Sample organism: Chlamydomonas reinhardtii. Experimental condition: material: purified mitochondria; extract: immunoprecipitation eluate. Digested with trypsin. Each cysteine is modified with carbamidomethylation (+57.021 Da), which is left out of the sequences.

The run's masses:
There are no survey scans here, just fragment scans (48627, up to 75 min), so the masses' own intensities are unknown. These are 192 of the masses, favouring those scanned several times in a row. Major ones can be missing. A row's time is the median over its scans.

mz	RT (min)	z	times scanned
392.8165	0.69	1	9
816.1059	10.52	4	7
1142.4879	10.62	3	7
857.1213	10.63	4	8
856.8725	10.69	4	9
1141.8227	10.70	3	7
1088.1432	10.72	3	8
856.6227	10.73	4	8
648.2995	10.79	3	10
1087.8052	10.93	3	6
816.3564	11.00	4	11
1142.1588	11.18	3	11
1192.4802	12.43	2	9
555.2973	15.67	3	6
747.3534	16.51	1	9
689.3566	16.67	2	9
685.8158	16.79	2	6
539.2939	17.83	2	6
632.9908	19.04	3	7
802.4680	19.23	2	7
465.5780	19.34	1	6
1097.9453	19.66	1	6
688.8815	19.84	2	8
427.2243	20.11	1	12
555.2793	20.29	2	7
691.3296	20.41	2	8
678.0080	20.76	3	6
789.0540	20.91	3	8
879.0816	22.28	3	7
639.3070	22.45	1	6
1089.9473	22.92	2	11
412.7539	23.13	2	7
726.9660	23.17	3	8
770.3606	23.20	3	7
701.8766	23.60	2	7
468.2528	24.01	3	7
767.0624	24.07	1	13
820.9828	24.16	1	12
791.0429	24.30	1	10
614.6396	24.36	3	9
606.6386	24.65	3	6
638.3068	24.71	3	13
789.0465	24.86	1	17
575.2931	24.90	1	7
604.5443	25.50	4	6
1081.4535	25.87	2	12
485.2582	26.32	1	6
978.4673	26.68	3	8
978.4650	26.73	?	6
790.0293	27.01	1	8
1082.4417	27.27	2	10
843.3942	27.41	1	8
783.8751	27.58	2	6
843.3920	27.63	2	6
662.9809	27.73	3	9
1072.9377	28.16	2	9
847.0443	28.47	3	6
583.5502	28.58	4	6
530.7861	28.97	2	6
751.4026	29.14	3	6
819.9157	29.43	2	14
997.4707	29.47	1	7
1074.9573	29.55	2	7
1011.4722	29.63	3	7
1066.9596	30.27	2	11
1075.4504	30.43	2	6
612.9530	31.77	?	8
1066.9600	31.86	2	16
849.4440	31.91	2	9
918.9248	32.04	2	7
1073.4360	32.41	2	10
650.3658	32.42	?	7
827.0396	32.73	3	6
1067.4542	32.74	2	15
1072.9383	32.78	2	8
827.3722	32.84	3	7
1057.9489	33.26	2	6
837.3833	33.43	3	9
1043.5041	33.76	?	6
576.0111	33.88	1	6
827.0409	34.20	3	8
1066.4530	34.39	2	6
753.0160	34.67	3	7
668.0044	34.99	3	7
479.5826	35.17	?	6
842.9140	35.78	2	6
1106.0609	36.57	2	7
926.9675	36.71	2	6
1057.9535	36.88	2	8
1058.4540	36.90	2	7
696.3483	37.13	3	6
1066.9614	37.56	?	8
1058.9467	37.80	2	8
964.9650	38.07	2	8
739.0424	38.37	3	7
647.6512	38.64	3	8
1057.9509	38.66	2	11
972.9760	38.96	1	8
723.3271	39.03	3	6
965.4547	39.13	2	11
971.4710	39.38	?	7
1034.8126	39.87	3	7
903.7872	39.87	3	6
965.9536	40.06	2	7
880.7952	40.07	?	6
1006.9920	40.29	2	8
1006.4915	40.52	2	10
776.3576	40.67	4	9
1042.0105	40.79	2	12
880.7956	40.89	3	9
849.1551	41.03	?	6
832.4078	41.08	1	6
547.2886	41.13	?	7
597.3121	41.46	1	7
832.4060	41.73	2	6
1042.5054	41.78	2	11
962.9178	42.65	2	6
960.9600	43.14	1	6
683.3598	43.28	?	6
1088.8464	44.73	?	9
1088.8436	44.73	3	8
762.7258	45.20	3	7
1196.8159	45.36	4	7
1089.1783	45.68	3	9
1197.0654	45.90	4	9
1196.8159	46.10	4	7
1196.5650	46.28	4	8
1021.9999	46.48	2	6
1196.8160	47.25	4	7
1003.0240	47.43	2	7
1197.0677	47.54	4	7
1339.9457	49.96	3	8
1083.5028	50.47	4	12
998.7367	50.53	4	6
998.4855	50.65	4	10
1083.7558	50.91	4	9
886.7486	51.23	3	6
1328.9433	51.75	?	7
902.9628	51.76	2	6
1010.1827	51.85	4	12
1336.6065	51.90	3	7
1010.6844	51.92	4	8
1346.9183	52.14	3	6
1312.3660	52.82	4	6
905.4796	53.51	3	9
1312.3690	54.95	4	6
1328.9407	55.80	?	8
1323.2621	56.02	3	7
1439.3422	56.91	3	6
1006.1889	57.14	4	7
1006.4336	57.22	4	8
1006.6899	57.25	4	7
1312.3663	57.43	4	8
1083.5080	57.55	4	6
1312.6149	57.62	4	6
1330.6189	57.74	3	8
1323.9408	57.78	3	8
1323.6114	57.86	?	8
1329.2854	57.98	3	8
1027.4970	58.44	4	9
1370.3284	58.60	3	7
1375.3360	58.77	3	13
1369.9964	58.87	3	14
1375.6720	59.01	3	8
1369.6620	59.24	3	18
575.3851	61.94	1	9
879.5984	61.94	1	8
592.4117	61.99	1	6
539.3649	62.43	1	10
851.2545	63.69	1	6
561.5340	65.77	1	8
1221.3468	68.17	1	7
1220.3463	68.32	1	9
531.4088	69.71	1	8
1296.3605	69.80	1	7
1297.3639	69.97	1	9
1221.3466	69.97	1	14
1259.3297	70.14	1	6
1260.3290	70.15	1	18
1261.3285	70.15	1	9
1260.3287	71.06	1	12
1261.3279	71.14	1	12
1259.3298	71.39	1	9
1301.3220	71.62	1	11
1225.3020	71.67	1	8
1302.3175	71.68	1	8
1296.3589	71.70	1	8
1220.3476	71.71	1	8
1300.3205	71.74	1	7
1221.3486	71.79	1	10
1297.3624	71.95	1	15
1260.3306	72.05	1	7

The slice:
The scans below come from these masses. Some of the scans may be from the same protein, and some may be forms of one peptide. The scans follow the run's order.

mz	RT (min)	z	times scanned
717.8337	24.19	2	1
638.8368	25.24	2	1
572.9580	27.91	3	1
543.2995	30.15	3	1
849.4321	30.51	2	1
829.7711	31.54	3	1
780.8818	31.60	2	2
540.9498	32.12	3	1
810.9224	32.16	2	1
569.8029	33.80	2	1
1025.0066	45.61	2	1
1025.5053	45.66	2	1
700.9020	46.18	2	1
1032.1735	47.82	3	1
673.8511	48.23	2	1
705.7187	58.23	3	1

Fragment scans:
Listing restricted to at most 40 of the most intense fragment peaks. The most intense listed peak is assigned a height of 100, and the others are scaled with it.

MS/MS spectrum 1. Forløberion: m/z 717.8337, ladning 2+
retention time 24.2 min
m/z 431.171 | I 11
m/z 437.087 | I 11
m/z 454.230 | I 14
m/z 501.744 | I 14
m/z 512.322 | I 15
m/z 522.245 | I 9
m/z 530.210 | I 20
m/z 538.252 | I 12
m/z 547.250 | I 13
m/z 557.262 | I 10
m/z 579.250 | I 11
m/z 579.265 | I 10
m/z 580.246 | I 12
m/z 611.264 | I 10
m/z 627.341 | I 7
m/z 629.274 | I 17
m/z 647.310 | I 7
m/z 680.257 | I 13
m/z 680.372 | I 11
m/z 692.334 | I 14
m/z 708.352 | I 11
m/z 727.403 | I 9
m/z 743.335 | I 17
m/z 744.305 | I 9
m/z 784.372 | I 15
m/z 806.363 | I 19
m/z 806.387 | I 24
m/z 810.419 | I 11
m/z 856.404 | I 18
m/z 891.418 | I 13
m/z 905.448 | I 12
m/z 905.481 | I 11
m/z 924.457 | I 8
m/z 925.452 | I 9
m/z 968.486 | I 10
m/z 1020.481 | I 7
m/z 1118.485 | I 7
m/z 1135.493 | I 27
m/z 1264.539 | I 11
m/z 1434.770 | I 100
Rank 1: VAEDDVNLGMDTR
Match confidence: 99%
Source protein: Calponin-homology (CH) domain-containing protein (CHLRE_17g704300v5, A0A2K3CP55)
Fragment assignments:
m/z 431.171 | I 11 | assignment ?
m/z 437.087 | I 11 | assignment ?
m/z 454.230 | I 14 | assignment ?
m/z 501.744 | I 14 | assignment y9-H2O²⁺
m/z 512.322 | I 15 | assignment ?
m/z 522.245 | I 9 | assignment ?
m/z 530.210 | I 20 | assignment b5
m/z 538.252 | I 12 | assignment ?
m/z 547.250 | I 13 | assignment ?
m/z 557.262 | I 10 | assignment ?
m/z 579.250 | I 11 | assignment y5
m/z 579.265 | I 10 | assignment ?
m/z 580.246 | I 12 | assignment ?
m/z 611.264 | I 10 | assignment b6-H2O
m/z 627.341 | I 7 | assignment ?
m/z 629.274 | I 17 | assignment b6
m/z 647.310 | I 7 | assignment ?
m/z 680.257 | I 13 | assignment ?
m/z 680.372 | I 11 | assignment ?
m/z 692.334 | I 14 | assignment y6
m/z 708.352 | I 11 | assignment ?
m/z 727.403 | I 9 | assignment ?
m/z 743.335 | I 17 | assignment b7
m/z 744.305 | I 9 | assignment ?
m/z 784.372 | I 15 | assignment ?
m/z 806.363 | I 19 | assignment ?
m/z 806.387 | I 24 | assignment y7
m/z 810.419 | I 11 | assignment ?
m/z 856.404 | I 18 | assignment b8
m/z 891.418 | I 13 | assignment ?
m/z 905.448 | I 12 | assignment y8
m/z 905.481 | I 11 | assignment ?
m/z 924.457 | I 8 | assignment ?
m/z 925.452 | I 9 | assignment ?
m/z 968.486 | I 10 | assignment ?
m/z 1020.481 | I 7 | assignment y9
m/z 1118.485 | I 7 | assignment y10-NH3
m/z 1135.493 | I 27 | assignment y10
m/z 1264.539 | I 11 | assignment y11
m/z 1434.770 | I 100 | assignment ?

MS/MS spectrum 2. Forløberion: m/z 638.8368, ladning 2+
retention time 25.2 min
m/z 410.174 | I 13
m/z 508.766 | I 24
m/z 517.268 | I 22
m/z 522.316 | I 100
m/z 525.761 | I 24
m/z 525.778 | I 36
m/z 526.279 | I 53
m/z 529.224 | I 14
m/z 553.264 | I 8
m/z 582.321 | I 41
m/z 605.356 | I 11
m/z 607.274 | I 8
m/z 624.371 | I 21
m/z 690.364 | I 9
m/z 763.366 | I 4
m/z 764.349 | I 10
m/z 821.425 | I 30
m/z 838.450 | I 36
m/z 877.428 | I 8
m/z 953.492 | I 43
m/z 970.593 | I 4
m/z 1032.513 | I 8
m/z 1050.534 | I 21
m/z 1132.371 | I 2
Rank 1: (+42.01)-ALPDSQTPHLR
Match confidence: 99%
Source protein: Uncharacterized protein (CHLRE_10g463150v5, A0A2K3DC00)
Fragment assignments:
m/z 410.174 | I 13 | assignment ?
m/z 508.766 | I 24 | assignment ?
m/z 517.268 | I 22 | assignment y9-NH3²⁺
m/z 522.316 | I 100 | assignment y4
m/z 525.761 | I 24 | assignment ?
m/z 525.778 | I 36 | assignment y9²⁺
m/z 526.279 | I 53 | assignment ?
m/z 529.224 | I 14 | assignment ?
m/z 553.264 | I 8 | assignment ?
m/z 582.321 | I 41 | assignment y10²⁺
m/z 605.356 | I 11 | assignment y5-H2O
m/z 607.274 | I 8 | assignment ?
m/z 624.371 | I 21 | assignment ?
m/z 690.364 | I 9 | assignment ?
m/z 763.366 | I 4 | assignment ?
m/z 764.349 | I 10 | assignment ?
m/z 821.425 | I 30 | assignment y7-NH3
m/z 838.450 | I 36 | assignment y7
m/z 877.428 | I 8 | assignment ?
m/z 953.492 | I 43 | assignment y8
m/z 970.593 | I 4 | assignment ?
m/z 1032.513 | I 8 | assignment y9-H2O
m/z 1050.534 | I 21 | assignment y9
m/z 1132.371 | I 2 | assignment ?

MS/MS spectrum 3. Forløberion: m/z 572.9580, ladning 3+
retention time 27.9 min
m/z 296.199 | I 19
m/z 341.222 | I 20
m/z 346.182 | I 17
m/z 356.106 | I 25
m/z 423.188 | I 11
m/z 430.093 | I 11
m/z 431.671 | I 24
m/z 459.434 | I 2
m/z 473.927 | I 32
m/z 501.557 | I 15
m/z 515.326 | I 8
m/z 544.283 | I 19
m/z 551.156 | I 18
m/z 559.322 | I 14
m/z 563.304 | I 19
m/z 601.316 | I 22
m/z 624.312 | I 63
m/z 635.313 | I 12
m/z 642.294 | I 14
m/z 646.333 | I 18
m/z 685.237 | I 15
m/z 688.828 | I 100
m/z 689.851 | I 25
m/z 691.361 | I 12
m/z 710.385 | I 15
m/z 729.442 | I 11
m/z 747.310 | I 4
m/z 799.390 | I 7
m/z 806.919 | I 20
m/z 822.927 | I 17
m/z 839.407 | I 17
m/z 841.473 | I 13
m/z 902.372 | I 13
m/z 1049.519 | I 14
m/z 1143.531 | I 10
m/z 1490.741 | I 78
Rank 1: NLIEAQDEIQEMKR
Match confidence: 90%
Source protein: Cilia- and flagella-associated protein 58 central coiled coil domain-containing protein (CHLRE_13g584400v5, A8HUA7)
Fragment assignments:
m/z 296.199 | I 19 | assignment ?
m/z 341.222 | I 20 | assignment b3
m/z 346.182 | I 17 | assignment y5²⁺
m/z 356.106 | I 25 | assignment ?
m/z 423.188 | I 11 | assignment ?
m/z 430.093 | I 11 | assignment ?
m/z 431.671 | I 24 | assignment ?
m/z 459.434 | I 2 | assignment ?
m/z 473.927 | I 32 | assignment ?
m/z 501.557 | I 15 | assignment ?
m/z 515.326 | I 8 | assignment ?
m/z 544.283 | I 19 | assignment ?
m/z 551.156 | I 18 | assignment ?
m/z 559.322 | I 14 | assignment ?
m/z 563.304 | I 19 | assignment y4
m/z 601.316 | I 22 | assignment ?
m/z 624.312 | I 63 | assignment y10²⁺
m/z 635.313 | I 12 | assignment ?
m/z 642.294 | I 14 | assignment ?
m/z 646.333 | I 18 | assignment ?
m/z 685.237 | I 15 | assignment ?
m/z 688.828 | I 100 | assignment y11²⁺
m/z 689.851 | I 25 | assignment ?
m/z 691.361 | I 12 | assignment y5
m/z 710.385 | I 15 | assignment ?
m/z 729.442 | I 11 | assignment ?
m/z 747.310 | I 4 | assignment ?
m/z 799.390 | I 7 | assignment ?
m/z 806.919 | I 20 | assignment ?
m/z 822.927 | I 17 | assignment ?
m/z 839.407 | I 17 | assignment ?
m/z 841.473 | I 13 | assignment ?
m/z 902.372 | I 13 | assignment ?
m/z 1049.519 | I 14 | assignment ?
m/z 1143.531 | I 10 | assignment ?
m/z 1490.741 | I 78 | assignment ?

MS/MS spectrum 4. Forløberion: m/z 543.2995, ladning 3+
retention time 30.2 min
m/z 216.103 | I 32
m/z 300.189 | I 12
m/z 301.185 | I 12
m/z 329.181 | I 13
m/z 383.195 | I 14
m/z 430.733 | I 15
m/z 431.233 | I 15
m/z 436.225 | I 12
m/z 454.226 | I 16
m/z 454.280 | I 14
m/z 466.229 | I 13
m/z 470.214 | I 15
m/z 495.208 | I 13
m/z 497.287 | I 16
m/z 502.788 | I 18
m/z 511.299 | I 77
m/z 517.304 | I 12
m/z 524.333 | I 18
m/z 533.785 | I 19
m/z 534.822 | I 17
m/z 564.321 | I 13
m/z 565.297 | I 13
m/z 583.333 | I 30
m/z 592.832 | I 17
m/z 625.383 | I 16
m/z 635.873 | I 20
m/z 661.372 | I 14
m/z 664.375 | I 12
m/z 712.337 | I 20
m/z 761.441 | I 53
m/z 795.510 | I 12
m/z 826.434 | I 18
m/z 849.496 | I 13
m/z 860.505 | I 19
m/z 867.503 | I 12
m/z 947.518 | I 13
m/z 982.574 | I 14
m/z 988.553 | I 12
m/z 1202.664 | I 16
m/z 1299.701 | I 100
Rank 1: SQLPGYTSIVAGHVAK
Match confidence: 90%
Source protein: Uncharacterized protein (CHLRE_10g463150v5, A0A2K3DC00)
Fragment assignments:
m/z 216.103 | I 32 | assignment ?
m/z 300.189 | I 12 | assignment y3-NH3
m/z 301.185 | I 12 | assignment a3
m/z 329.181 | I 13 | assignment b3
m/z 383.195 | I 14 | assignment ?
m/z 430.733 | I 15 | assignment ?
m/z 431.233 | I 15 | assignment int(LPGY)
m/z 436.225 | I 12 | assignment ?
m/z 454.226 | I 16 | assignment ?
m/z 454.280 | I 14 | assignment y4
m/z 466.229 | I 13 | assignment b5-NH3
m/z 470.214 | I 15 | assignment ?
m/z 495.208 | I 13 | assignment ?
m/z 497.287 | I 16 | assignment ?
m/z 502.788 | I 18 | assignment ?
m/z 511.299 | I 77 | assignment y5
m/z 517.304 | I 12 | assignment ?
m/z 524.333 | I 18 | assignment ?
m/z 533.785 | I 19 | assignment ?
m/z 534.822 | I 17 | assignment ?
m/z 564.321 | I 13 | assignment y11-H2O²⁺
m/z 565.297 | I 13 | assignment ?
m/z 583.333 | I 30 | assignment ?
m/z 592.832 | I 17 | assignment y12-H2O²⁺
m/z 625.383 | I 16 | assignment ?
m/z 635.873 | I 20 | assignment ?
m/z 661.372 | I 14 | assignment ?
m/z 664.375 | I 12 | assignment y7-NH3
m/z 712.337 | I 20 | assignment ?
m/z 761.441 | I 53 | assignment ?
m/z 795.510 | I 12 | assignment ?
m/z 826.434 | I 18 | assignment ?
m/z 849.496 | I 13 | assignment ?
m/z 860.505 | I 19 | assignment ?
m/z 867.503 | I 12 | assignment ?
m/z 947.518 | I 13 | assignment ?
m/z 982.574 | I 14 | assignment y10
m/z 988.553 | I 12 | assignment ?
m/z 1202.664 | I 16 | assignment y12
m/z 1299.701 | I 100 | assignment y13

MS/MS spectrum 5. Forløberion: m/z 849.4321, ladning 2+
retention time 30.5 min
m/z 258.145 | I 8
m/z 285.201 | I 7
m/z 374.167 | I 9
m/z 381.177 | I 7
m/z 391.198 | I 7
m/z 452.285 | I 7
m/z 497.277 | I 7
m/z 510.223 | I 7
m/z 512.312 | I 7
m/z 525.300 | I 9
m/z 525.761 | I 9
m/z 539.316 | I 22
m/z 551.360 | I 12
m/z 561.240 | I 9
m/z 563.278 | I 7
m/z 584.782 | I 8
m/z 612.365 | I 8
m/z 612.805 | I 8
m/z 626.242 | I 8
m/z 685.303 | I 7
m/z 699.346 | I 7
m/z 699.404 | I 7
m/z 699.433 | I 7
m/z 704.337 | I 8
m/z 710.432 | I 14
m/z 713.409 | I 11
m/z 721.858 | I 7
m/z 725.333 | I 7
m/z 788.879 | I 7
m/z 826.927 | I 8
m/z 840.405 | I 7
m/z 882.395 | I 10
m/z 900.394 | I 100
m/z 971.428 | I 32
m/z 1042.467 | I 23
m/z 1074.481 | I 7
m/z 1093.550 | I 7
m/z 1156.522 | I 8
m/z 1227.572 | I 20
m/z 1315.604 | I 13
Rank 1: LGLVSSVAAPPEGEDEK
Match confidence: 90%
Source protein: Uncharacterized protein (CHLRE_10g463150v5, A0A2K3DC00)
Fragment assignments:
m/z 258.145 | I 8 | assignment y2-H2O
m/z 285.201 | I 7 | assignment ?
m/z 374.167 | I 9 | assignment ?
m/z 381.177 | I 7 | assignment int(PPEG)
m/z 391.198 | I 7 | assignment ?
m/z 452.285 | I 7 | assignment b5-H2O
m/z 497.277 | I 7 | assignment ?
m/z 510.223 | I 7 | assignment int(PPEGE)
m/z 512.312 | I 7 | assignment ?
m/z 525.300 | I 9 | assignment ?
m/z 525.761 | I 9 | assignment ?
m/z 539.316 | I 22 | assignment b6-H2O
m/z 551.360 | I 12 | assignment ?
m/z 561.240 | I 9 | assignment ?
m/z 563.278 | I 7 | assignment ?
m/z 584.782 | I 8 | assignment ?
m/z 612.365 | I 8 | assignment ?
m/z 612.805 | I 8 | assignment ?
m/z 626.242 | I 8 | assignment ?
m/z 685.303 | I 7 | assignment ?
m/z 699.346 | I 7 | assignment ?
m/z 699.404 | I 7 | assignment ?
m/z 699.433 | I 7 | assignment ?
m/z 704.337 | I 8 | assignment ?
m/z 710.432 | I 14 | assignment ?
m/z 713.409 | I 11 | assignment ?
m/z 721.858 | I 7 | assignment ?
m/z 725.333 | I 7 | assignment ?
m/z 788.879 | I 7 | assignment ?
m/z 826.927 | I 8 | assignment ?
m/z 840.405 | I 7 | assignment ?
m/z 882.395 | I 10 | assignment y8-H2O
m/z 900.394 | I 100 | assignment y8
m/z 971.428 | I 32 | assignment y9
m/z 1042.467 | I 23 | assignment y10
m/z 1074.481 | I 7 | assignment ?
m/z 1093.550 | I 7 | assignment ?
m/z 1156.522 | I 8 | assignment ?
m/z 1227.572 | I 20 | assignment ?
m/z 1315.604 | I 13 | assignment y13

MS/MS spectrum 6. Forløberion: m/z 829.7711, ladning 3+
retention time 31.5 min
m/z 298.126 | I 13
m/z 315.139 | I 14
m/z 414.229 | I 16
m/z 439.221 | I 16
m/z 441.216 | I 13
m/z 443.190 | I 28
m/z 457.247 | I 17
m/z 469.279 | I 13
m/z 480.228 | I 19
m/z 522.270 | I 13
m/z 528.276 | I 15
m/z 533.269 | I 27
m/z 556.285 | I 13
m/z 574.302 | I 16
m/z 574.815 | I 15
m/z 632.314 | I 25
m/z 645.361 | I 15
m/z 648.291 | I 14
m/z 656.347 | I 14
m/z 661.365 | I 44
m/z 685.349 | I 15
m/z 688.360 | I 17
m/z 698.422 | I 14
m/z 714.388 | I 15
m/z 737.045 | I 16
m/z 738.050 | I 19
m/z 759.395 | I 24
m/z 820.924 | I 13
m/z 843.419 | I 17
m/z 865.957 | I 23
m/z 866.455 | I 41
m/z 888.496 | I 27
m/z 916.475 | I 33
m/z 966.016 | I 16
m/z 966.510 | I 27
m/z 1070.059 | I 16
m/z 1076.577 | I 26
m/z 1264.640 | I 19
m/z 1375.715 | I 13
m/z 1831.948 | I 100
Rank 1: no peptide assigned

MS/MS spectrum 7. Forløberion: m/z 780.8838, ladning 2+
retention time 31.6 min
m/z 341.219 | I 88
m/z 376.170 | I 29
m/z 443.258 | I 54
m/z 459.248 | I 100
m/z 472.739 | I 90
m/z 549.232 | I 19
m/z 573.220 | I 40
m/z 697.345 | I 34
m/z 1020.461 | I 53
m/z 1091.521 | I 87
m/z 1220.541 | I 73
Rank 1: NLIEAQDEIQEMK
Match confidence: 90%
Source protein: Cilia- and flagella-associated protein 58 central coiled coil domain-containing protein (CHLRE_13g584400v5, A8HUA7)
Fragment assignments:
m/z 341.219 | I 88 | assignment b3
m/z 376.170 | I 29 | assignment ?
m/z 443.258 | I 54 | assignment ?
m/z 459.248 | I 100 | assignment ?
m/z 472.739 | I 90 | assignment ?
m/z 549.232 | I 19 | assignment ?
m/z 573.220 | I 40 | assignment ?
m/z 697.345 | I 34 | assignment ?
m/z 1020.461 | I 53 | assignment y8
m/z 1091.521 | I 87 | assignment y9
m/z 1220.541 | I 73 | assignment y10

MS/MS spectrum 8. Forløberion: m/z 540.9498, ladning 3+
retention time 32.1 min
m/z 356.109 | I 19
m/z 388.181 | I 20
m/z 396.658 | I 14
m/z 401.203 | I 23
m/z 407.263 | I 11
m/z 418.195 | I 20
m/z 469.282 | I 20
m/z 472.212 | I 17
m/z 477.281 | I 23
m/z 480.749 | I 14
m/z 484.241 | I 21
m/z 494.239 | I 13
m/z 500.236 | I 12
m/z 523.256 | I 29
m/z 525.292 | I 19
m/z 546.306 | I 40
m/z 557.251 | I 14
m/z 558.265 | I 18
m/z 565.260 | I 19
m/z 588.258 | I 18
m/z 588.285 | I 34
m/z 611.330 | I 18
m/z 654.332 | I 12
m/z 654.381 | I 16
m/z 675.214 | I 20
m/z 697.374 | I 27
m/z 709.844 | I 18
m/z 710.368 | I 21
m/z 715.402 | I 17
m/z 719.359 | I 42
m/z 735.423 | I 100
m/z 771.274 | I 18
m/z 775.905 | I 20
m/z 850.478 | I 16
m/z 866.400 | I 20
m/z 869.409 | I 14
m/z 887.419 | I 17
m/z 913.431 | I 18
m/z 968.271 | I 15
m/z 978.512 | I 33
Rank 1: ALSEELENPLNVHR
Match confidence: 90%
Source protein: Cilia- and flagella-associated protein 58 central coiled coil domain-containing protein (CHLRE_13g584400v5, A8HUA7)
Fragment assignments:
m/z 356.109 | I 19 | assignment ?
m/z 388.181 | I 20 | assignment ?
m/z 396.658 | I 14 | assignment ?
m/z 401.203 | I 23 | assignment b4
m/z 407.263 | I 11 | assignment ?
m/z 418.195 | I 20 | assignment ?
m/z 469.282 | I 20 | assignment ?
m/z 472.212 | I 17 | assignment ?
m/z 477.281 | I 23 | assignment ?
m/z 480.749 | I 14 | assignment y8-H2O²⁺
m/z 484.241 | I 21 | assignment ?
m/z 494.239 | I 13 | assignment ?
m/z 500.236 | I 12 | assignment ?
m/z 523.256 | I 29 | assignment ?
m/z 525.292 | I 19 | assignment y4
m/z 546.306 | I 40 | assignment y9²⁺
m/z 557.251 | I 14 | assignment ?
m/z 558.265 | I 18 | assignment ?
m/z 565.260 | I 19 | assignment ?
m/z 588.258 | I 18 | assignment ?
m/z 588.285 | I 34 | assignment ?
m/z 611.330 | I 18 | assignment ?
m/z 654.332 | I 12 | assignment ?
m/z 654.381 | I 16 | assignment ?
m/z 675.214 | I 20 | assignment ?
m/z 697.374 | I 27 | assignment ?
m/z 709.844 | I 18 | assignment y12-H2O²⁺
m/z 710.368 | I 21 | assignment ?
m/z 715.402 | I 17 | assignment ?
m/z 719.359 | I 42 | assignment ?
m/z 735.423 | I 100 | assignment y6
m/z 771.274 | I 18 | assignment ?
m/z 775.905 | I 20 | assignment ?
m/z 850.478 | I 16 | assignment ?
m/z 866.400 | I 20 | assignment ?
m/z 869.409 | I 14 | assignment ?
m/z 887.419 | I 17 | assignment ?
m/z 913.431 | I 18 | assignment ?
m/z 968.271 | I 15 | assignment ?
m/z 978.512 | I 33 | assignment y8

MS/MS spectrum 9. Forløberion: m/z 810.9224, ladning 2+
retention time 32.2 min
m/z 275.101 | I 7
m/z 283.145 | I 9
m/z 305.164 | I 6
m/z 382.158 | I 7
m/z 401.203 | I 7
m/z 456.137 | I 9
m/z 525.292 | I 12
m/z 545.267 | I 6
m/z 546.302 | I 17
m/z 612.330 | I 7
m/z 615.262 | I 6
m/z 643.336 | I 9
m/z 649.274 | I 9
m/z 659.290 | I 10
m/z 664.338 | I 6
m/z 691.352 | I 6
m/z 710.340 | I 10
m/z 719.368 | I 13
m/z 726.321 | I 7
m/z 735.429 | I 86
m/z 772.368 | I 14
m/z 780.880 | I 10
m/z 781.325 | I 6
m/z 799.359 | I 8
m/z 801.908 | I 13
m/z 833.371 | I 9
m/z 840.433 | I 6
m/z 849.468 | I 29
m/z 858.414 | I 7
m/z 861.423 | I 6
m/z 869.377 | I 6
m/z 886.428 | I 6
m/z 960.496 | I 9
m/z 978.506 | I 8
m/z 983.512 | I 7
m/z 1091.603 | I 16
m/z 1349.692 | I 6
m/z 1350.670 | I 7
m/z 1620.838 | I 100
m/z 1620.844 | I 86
The same neutral mass as scan 8, at another charge and at about the same time. Shared peaks include that scan's b4, y4, y6, y8 and y9²⁺.
Rank 1: ALSEELENPLNVHR
Match confidence: 99%
Source protein: Cilia- and flagella-associated protein 58 central coiled coil domain-containing protein (CHLRE_13g584400v5, A8HUA7)
Fragment assignments:
m/z 275.101 | I 7 | assignment ?
m/z 283.145 | I 9 | assignment ?
m/z 305.164 | I 6 | assignment ?
m/z 382.158 | I 7 | assignment ?
m/z 401.203 | I 7 | assignment b4
m/z 456.137 | I 9 | assignment ?
m/z 525.292 | I 12 | assignment y4
m/z 545.267 | I 6 | assignment ?
m/z 546.302 | I 17 | assignment y9²⁺
m/z 612.330 | I 7 | assignment ?
m/z 615.262 | I 6 | assignment ?
m/z 643.336 | I 9 | assignment b6
m/z 649.274 | I 9 | assignment ?
m/z 659.290 | I 10 | assignment ?
m/z 664.338 | I 6 | assignment ?
m/z 691.352 | I 6 | assignment ?
m/z 710.340 | I 10 | assignment y12-NH3²⁺
m/z 719.368 | I 13 | assignment ?
m/z 726.321 | I 7 | assignment ?
m/z 735.429 | I 86 | assignment y6
m/z 772.368 | I 14 | assignment b7
m/z 780.880 | I 10 | assignment ?
m/z 781.325 | I 6 | assignment ?
m/z 799.359 | I 8 | assignment ?
m/z 801.908 | I 13 | assignment precursor-H2O²⁺
m/z 833.371 | I 9 | assignment ?
m/z 840.433 | I 6 | assignment ?
m/z 849.468 | I 29 | assignment y7
m/z 858.414 | I 7 | assignment ?
m/z 861.423 | I 6 | assignment ?
m/z 869.377 | I 6 | assignment b8-NH3
m/z 886.428 | I 6 | assignment b8
m/z 960.496 | I 9 | assignment y8-H2O
m/z 978.506 | I 8 | assignment y8
m/z 983.512 | I 7 | assignment ?
m/z 1091.603 | I 16 | assignment y9
m/z 1349.692 | I 6 | assignment y11
m/z 1350.670 | I 7 | assignment ?
m/z 1620.838 | I 100 | assignment precursor
m/z 1620.844 | I 86 | assignment ?

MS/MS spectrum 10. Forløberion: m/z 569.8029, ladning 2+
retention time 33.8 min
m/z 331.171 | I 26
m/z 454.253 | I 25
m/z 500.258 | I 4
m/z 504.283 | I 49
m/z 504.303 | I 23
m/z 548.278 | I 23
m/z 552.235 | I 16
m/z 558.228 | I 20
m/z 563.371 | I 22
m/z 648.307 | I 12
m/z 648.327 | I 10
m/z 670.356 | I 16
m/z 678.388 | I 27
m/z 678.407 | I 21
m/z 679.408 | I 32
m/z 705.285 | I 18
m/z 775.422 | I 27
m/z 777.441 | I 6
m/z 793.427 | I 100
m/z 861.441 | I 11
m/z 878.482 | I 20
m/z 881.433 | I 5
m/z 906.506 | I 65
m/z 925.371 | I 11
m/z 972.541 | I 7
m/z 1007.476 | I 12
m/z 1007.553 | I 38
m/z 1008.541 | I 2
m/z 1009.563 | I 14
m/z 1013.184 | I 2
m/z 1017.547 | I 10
Rank 1: MTLDDFRIK
Match confidence: 99%
Fragment assignments:
m/z 331.171 | I 26 | assignment ?
m/z 454.253 | I 25 | assignment ?
m/z 500.258 | I 4 | assignment ?
m/z 504.283 | I 49 | assignment y8²⁺
m/z 504.303 | I 23 | assignment ?
m/z 548.278 | I 23 | assignment ?
m/z 552.235 | I 16 | assignment ?
m/z 558.228 | I 20 | assignment b5-H2O
m/z 563.371 | I 22 | assignment y4
m/z 648.307 | I 12 | assignment ?
m/z 648.327 | I 10 | assignment ?
m/z 670.356 | I 16 | assignment ?
m/z 678.388 | I 27 | assignment y5
m/z 678.407 | I 21 | assignment ?
m/z 679.408 | I 32 | assignment ?
m/z 705.285 | I 18 | assignment b6-H2O
m/z 775.422 | I 27 | assignment y6-H2O
m/z 777.441 | I 6 | assignment ?
m/z 793.427 | I 100 | assignment y6
m/z 861.441 | I 11 | assignment ?
m/z 878.482 | I 20 | assignment ?
m/z 881.433 | I 5 | assignment ?
m/z 906.506 | I 65 | assignment y7
m/z 925.371 | I 11 | assignment ?
m/z 972.541 | I 7 | assignment ?
m/z 1007.476 | I 12 | assignment ?
m/z 1007.553 | I 38 | assignment y8
m/z 1008.541 | I 2 | assignment ?
m/z 1009.563 | I 14 | assignment ?
m/z 1013.184 | I 2 | assignment ?
m/z 1017.547 | I 10 | assignment ?

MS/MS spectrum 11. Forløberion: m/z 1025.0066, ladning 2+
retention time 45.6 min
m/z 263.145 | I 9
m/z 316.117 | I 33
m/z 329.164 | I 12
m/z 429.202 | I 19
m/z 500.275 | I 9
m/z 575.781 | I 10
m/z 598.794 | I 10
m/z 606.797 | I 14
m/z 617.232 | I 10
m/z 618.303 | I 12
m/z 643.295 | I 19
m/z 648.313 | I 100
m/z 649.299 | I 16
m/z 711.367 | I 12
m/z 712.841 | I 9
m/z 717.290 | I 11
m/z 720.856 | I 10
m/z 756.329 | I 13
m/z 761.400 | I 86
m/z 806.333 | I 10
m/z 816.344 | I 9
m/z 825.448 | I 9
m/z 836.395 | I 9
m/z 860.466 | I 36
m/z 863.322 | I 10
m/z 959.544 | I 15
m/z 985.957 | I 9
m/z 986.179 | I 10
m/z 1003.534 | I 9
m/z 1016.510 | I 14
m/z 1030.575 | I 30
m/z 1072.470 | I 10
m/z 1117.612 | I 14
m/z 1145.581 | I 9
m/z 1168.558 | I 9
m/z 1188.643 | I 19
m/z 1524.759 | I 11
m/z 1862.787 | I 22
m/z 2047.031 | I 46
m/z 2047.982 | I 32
Rank 1: EADLVDMSASAVVLPSGMTR
Match confidence: 99%
Source protein: Uncharacterized protein (CHLRE_09g392579v5, A8J070)
Fragment assignments:
m/z 263.145 | I 9 | assignment ?
m/z 316.117 | I 33 | assignment b3
m/z 329.164 | I 12 | assignment ?
m/z 429.202 | I 19 | assignment b4
m/z 500.275 | I 9 | assignment ?
m/z 575.781 | I 10 | assignment ?
m/z 598.794 | I 10 | assignment ?
m/z 606.797 | I 14 | assignment ?
m/z 617.232 | I 10 | assignment ?
m/z 618.303 | I 12 | assignment ?
m/z 643.295 | I 19 | assignment b6
m/z 648.313 | I 100 | assignment y6
m/z 649.299 | I 16 | assignment ?
m/z 711.367 | I 12 | assignment ?
m/z 712.841 | I 9 | assignment ?
m/z 717.290 | I 11 | assignment ?
m/z 720.856 | I 10 | assignment ?
m/z 756.329 | I 13 | assignment b7-H2O
m/z 761.400 | I 86 | assignment y7
m/z 806.333 | I 10 | assignment ?
m/z 816.344 | I 9 | assignment ?
m/z 825.448 | I 9 | assignment ?
m/z 836.395 | I 9 | assignment ?
m/z 860.466 | I 36 | assignment y8
m/z 863.322 | I 10 | assignment ?
m/z 959.544 | I 15 | assignment y9
m/z 985.957 | I 9 | assignment ?
m/z 986.179 | I 10 | assignment ?
m/z 1003.534 | I 9 | assignment ?
m/z 1016.510 | I 14 | assignment precursor-NH3²⁺
m/z 1030.575 | I 30 | assignment y10
m/z 1072.470 | I 10 | assignment b11-H2O
m/z 1117.612 | I 14 | assignment y11
m/z 1145.581 | I 9 | assignment ?
m/z 1168.558 | I 9 | assignment ?
m/z 1188.643 | I 19 | assignment y12
m/z 1524.759 | I 11 | assignment ?
m/z 1862.787 | I 22 | assignment ?
m/z 2047.031 | I 46 | assignment ?
m/z 2047.982 | I 32 | assignment ?

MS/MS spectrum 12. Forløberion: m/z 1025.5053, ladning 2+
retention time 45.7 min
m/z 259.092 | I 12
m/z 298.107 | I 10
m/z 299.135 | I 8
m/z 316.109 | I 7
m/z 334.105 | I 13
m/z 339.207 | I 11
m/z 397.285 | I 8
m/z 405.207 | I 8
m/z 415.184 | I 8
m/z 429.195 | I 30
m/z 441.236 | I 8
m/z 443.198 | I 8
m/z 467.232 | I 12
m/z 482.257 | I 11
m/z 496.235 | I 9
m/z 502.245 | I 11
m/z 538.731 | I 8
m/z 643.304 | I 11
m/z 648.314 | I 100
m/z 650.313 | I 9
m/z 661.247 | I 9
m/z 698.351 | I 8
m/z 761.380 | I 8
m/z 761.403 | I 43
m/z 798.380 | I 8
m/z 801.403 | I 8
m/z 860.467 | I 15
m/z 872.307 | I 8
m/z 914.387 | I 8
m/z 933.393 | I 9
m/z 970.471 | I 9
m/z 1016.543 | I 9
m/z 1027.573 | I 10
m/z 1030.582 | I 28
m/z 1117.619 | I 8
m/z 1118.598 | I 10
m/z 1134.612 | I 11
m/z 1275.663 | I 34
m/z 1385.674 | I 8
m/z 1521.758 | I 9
Rank 1: EADLVDMSASAVVLPSGMTR selected as M+1
Match confidence: 99%
Source protein: Uncharacterized protein (CHLRE_09g392579v5, A8J070)
Fragment assignments:
m/z 259.092 | I 12 | assignment ?
m/z 298.107 | I 10 | assignment b3-H2O
m/z 299.135 | I 8 | assignment ?
m/z 316.109 | I 7 | assignment b3
m/z 334.105 | I 13 | assignment ?
m/z 339.207 | I 11 | assignment ?
m/z 397.285 | I 8 | assignment ?
m/z 405.207 | I 8 | assignment ?
m/z 415.184 | I 8 | assignment ?
m/z 429.195 | I 30 | assignment b4
m/z 441.236 | I 8 | assignment ?
m/z 443.198 | I 8 | assignment ?
m/z 467.232 | I 12 | assignment ?
m/z 482.257 | I 11 | assignment ?
m/z 496.235 | I 9 | assignment ?
m/z 502.245 | I 11 | assignment ?
m/z 538.731 | I 8 | assignment ?
m/z 643.304 | I 11 | assignment b6
m/z 648.314 | I 100 | assignment y6
m/z 650.313 | I 9 | assignment ?
m/z 661.247 | I 9 | assignment ?
m/z 698.351 | I 8 | assignment ?
m/z 761.380 | I 8 | assignment y15²⁺
m/z 761.403 | I 43 | assignment y7
m/z 798.380 | I 8 | assignment ?
m/z 801.403 | I 8 | assignment ?
m/z 860.467 | I 15 | assignment y8
m/z 872.307 | I 8 | assignment ?
m/z 914.387 | I 8 | assignment b9-H2O
m/z 933.393 | I 9 | assignment ?
m/z 970.471 | I 9 | assignment ?
m/z 1016.543 | I 9 | assignment ?
m/z 1027.573 | I 10 | assignment ?
m/z 1030.582 | I 28 | assignment y10
m/z 1117.619 | I 8 | assignment y11
m/z 1118.598 | I 10 | assignment ?
m/z 1134.612 | I 11 | assignment ?
m/z 1275.663 | I 34 | assignment y13
m/z 1385.674 | I 8 | assignment ?
m/z 1521.758 | I 9 | assignment y15

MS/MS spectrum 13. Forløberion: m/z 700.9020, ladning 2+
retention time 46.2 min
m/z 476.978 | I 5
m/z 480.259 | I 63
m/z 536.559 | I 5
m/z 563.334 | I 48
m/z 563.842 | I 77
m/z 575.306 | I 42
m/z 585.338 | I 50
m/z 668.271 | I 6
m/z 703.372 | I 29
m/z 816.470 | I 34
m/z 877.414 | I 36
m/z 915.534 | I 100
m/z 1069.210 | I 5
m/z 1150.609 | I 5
Rank 1: GAFPLVLQASEIR
Match confidence: 90%
Source protein: Calponin-homology (CH) domain-containing protein (CHLRE_17g704300v5, A0A2K3CP55)
Fragment assignments:
m/z 476.978 | I 5 | assignment ?
m/z 480.259 | I 63 | assignment ?
m/z 536.559 | I 5 | assignment ?
m/z 563.334 | I 48 | assignment y10²⁺
m/z 563.842 | I 77 | assignment ?
m/z 575.306 | I 42 | assignment y5
m/z 585.338 | I 50 | assignment b6
m/z 668.271 | I 6 | assignment ?
m/z 703.372 | I 29 | assignment y6
m/z 816.470 | I 34 | assignment y7
m/z 877.414 | I 36 | assignment ?
m/z 915.534 | I 100 | assignment y8
m/z 1069.210 | I 5 | assignment ?
m/z 1150.609 | I 5 | assignment ?

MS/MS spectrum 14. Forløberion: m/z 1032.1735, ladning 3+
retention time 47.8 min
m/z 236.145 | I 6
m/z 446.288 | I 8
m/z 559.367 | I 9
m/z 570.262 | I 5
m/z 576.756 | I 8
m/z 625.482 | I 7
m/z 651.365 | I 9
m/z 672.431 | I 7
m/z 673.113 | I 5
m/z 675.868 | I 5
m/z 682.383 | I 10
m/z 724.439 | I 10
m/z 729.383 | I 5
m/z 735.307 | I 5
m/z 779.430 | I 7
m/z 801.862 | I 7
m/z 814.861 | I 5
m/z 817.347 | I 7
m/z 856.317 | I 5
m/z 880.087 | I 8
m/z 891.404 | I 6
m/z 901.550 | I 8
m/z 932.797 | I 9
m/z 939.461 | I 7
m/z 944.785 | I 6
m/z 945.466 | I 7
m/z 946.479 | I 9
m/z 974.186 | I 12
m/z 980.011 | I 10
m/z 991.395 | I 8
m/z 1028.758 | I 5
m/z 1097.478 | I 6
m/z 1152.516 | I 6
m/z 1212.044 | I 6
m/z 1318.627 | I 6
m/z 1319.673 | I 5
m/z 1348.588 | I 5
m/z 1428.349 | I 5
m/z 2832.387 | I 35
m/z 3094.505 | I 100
Rank 1: YVPVPESQHDDFTSEPTTYTQLLASIR
Match confidence: 90%
Source protein: Uncharacterized protein (CHLRE_09g392579v5, A8J070)
Fragment assignments:
m/z 236.145 | I 6 | assignment ?
m/z 446.288 | I 8 | assignment ?
m/z 559.367 | I 9 | assignment y5
m/z 570.262 | I 5 | assignment ?
m/z 576.756 | I 8 | assignment ?
m/z 625.482 | I 7 | assignment ?
m/z 651.365 | I 9 | assignment ?
m/z 672.431 | I 7 | assignment y6
m/z 673.113 | I 5 | assignment ?
m/z 675.868 | I 5 | assignment ?
m/z 682.383 | I 10 | assignment y12²⁺
m/z 724.439 | I 10 | assignment ?
m/z 729.383 | I 5 | assignment ?
m/z 735.307 | I 5 | assignment ?
m/z 779.430 | I 7 | assignment ?
m/z 801.862 | I 7 | assignment b14²⁺
m/z 814.861 | I 5 | assignment ?
m/z 817.347 | I 7 | assignment ?
m/z 856.317 | I 5 | assignment ?
m/z 880.087 | I 8 | assignment ?
m/z 891.404 | I 6 | assignment ?
m/z 901.550 | I 8 | assignment y8
m/z 932.797 | I 9 | assignment ?
m/z 939.461 | I 7 | assignment ?
m/z 944.785 | I 6 | assignment ?
m/z 945.466 | I 7 | assignment ?
m/z 946.479 | I 9 | assignment ?
m/z 974.186 | I 12 | assignment ?
m/z 980.011 | I 10 | assignment ?
m/z 991.395 | I 8 | assignment ?
m/z 1028.758 | I 5 | assignment ?
m/z 1097.478 | I 6 | assignment b19²⁺
m/z 1152.516 | I 6 | assignment b10
m/z 1212.044 | I 6 | assignment b21²⁺
m/z 1318.627 | I 6 | assignment y23²⁺
m/z 1319.673 | I 5 | assignment ?
m/z 1348.588 | I 5 | assignment ?
m/z 1428.349 | I 5 | assignment ?
m/z 2832.387 | I 35 | assignment y25
m/z 3094.505 | I 100 | assignment precursor

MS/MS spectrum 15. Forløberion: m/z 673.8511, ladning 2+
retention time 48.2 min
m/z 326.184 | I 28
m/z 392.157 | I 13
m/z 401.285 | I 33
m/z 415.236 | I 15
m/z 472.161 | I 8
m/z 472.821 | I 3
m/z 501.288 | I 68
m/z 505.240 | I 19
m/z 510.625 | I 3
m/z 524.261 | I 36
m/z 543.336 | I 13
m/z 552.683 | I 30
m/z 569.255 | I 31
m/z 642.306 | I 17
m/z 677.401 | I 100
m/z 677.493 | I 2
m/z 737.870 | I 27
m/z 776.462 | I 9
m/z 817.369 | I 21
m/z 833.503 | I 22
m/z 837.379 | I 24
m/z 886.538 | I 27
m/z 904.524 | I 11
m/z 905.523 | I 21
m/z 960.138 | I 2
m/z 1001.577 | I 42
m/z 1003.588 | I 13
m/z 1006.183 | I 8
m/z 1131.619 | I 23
Rank 1: TDEPAGVFELLR
Match confidence: 99%
Source protein: Calponin-homology (CH) domain-containing protein (CHLRE_17g704300v5, A0A2K3CP55)
Fragment assignments:
m/z 326.184 | I 28 | assignment ?
m/z 392.157 | I 13 | assignment ?
m/z 401.285 | I 33 | assignment y3
m/z 415.236 | I 15 | assignment ?
m/z 472.161 | I 8 | assignment ?
m/z 472.821 | I 3 | assignment ?
m/z 501.288 | I 68 | assignment y9²⁺
m/z 505.240 | I 19 | assignment ?
m/z 510.625 | I 3 | assignment ?
m/z 524.261 | I 36 | assignment ?
m/z 543.336 | I 13 | assignment ?
m/z 552.683 | I 30 | assignment ?
m/z 569.255 | I 31 | assignment ?
m/z 642.306 | I 17 | assignment ?
m/z 677.401 | I 100 | assignment y5
m/z 677.493 | I 2 | assignment ?
m/z 737.870 | I 27 | assignment ?
m/z 776.462 | I 9 | assignment y6
m/z 817.369 | I 21 | assignment b8
m/z 833.503 | I 22 | assignment ?
m/z 837.379 | I 24 | assignment ?
m/z 886.538 | I 27 | assignment ?
m/z 904.524 | I 11 | assignment y8
m/z 905.523 | I 21 | assignment ?
m/z 960.138 | I 2 | assignment ?
m/z 1001.577 | I 42 | assignment y9
m/z 1003.588 | I 13 | assignment ?
m/z 1006.183 | I 8 | assignment ?
m/z 1131.619 | I 23 | assignment ?

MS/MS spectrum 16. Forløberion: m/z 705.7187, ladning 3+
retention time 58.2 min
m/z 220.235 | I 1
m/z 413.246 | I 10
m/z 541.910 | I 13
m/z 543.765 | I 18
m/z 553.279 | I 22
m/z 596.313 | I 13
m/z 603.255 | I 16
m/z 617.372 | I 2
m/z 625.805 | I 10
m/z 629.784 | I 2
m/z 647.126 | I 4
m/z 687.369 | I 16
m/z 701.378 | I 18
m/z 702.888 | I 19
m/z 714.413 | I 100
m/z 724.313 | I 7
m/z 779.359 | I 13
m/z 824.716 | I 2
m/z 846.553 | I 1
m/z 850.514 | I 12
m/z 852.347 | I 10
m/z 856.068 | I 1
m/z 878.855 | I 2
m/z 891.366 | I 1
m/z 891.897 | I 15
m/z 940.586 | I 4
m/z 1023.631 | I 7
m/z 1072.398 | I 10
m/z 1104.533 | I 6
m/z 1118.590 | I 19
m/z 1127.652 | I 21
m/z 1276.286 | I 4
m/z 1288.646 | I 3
Rank 1: LGHNDEPLLDALLPLVTER
Match confidence: 90%
Source protein: Uncharacterized protein (CHLRE_09g392579v5, A8J070)
Fragment assignments:
m/z 220.235 | I 1 | assignment ?
m/z 413.246 | I 10 | assignment ?
m/z 541.910 | I 13 | assignment ?
m/z 543.765 | I 18 | assignment b10-H2O²⁺
m/z 553.279 | I 22 | assignment ?
m/z 596.313 | I 13 | assignment ?
m/z 603.255 | I 16 | assignment ?
m/z 617.372 | I 2 | assignment y5
m/z 625.805 | I 10 | assignment ?
m/z 629.784 | I 2 | assignment ?
m/z 647.126 | I 4 | assignment ?
m/z 687.369 | I 16 | assignment ?
m/z 701.378 | I 18 | assignment b13²⁺
m/z 702.888 | I 19 | assignment ?
m/z 714.413 | I 100 | assignment y6
m/z 724.313 | I 7 | assignment ?
m/z 779.359 | I 13 | assignment ?
m/z 824.716 | I 2 | assignment ?
m/z 846.553 | I 1 | assignment ?
m/z 850.514 | I 12 | assignment ?
m/z 852.347 | I 10 | assignment ?
m/z 856.068 | I 1 | assignment ?
m/z 878.855 | I 2 | assignment ?
m/z 891.366 | I 1 | assignment ?
m/z 891.897 | I 15 | assignment ?
m/z 940.586 | I 4 | assignment y8
m/z 1023.631 | I 7 | assignment ?
m/z 1072.398 | I 10 | assignment ?
m/z 1104.533 | I 6 | assignment b10
m/z 1118.590 | I 19 | assignment ?
m/z 1127.652 | I 21 | assignment ?
m/z 1276.286 | I 4 | assignment ?
m/z 1288.646 | I 3 | assignment b12

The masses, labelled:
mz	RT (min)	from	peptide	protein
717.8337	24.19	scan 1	VAEDDVNLGMDTR	Calponin-homology (CH) domain-containing protein (A0A2K3CP55)
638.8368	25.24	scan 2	(+42.01)-ALPDSQTPHLR	Uncharacterized protein (A0A2K3DC00)
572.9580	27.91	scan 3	NLIEAQDEIQEMKR	Cilia- and flagella-associated protein 58 central coiled coil domain-containing protein (A8HUA7)
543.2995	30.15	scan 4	SQLPGYTSIVAGHVAK	Uncharacterized protein (A0A2K3DC00)
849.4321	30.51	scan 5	LGLVSSVAAPPEGEDEK	Uncharacterized protein (A0A2K3DC00)
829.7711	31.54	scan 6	not assigned	-
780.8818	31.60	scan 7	NLIEAQDEIQEMK	Cilia- and flagella-associated protein 58 central coiled coil domain-containing protein (A8HUA7)
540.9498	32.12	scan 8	ALSEELENPLNVHR	Cilia- and flagella-associated protein 58 central coiled coil domain-containing protein (A8HUA7)
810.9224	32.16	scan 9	ALSEELENPLNVHR	Cilia- and flagella-associated protein 58 central coiled coil domain-containing protein (A8HUA7)
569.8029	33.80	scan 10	MTLDDFRIK	-
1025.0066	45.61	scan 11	EADLVDMSASAVVLPSGMTR	Uncharacterized protein (A8J070)
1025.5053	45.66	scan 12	EADLVDMSASAVVLPSGMTR selected as M+1	Uncharacterized protein (A8J070)
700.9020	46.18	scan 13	GAFPLVLQASEIR	Calponin-homology (CH) domain-containing protein (A0A2K3CP55)
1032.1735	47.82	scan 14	YVPVPESQHDDFTSEPTTYTQLLASIR	Uncharacterized protein (A8J070)
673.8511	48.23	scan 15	TDEPAGVFELLR	Calponin-homology (CH) domain-containing protein (A0A2K3CP55)
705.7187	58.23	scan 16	LGHNDEPLLDALLPLVTER	Uncharacterized protein (A8J070)

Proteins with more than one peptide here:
- Scans 1, 13 and 15: 3 peptides of Calponin-homology (CH) domain-containing protein (CHLRE_17g704300v5, A0A2K3CP55). These scans cover residues 576-588, 718-730 and 2529-2540 of its 2939 residues.
- Scans 2, 4 and 5: 3 peptides of Uncharacterized protein (CHLRE_10g463150v5, A0A2K3DC00). These scans cover residues 2-28 and 260-276 of its 381 residues.
- Scans 3, 7, 8 and 9: 3 peptides of Cilia- and flagella-associated protein 58 central coiled coil domain-containing protein (CHLRE_13g584400v5, A8HUA7). These scans cover residues 507-520 and 702-715 of its 868 residues.
- Scans 11, 12, 14 and 16: 3 peptides of Uncharacterized protein (CHLRE_09g392579v5, A8J070). These scans cover residues 84-110, 149-168 and 264-282 of its 688 residues.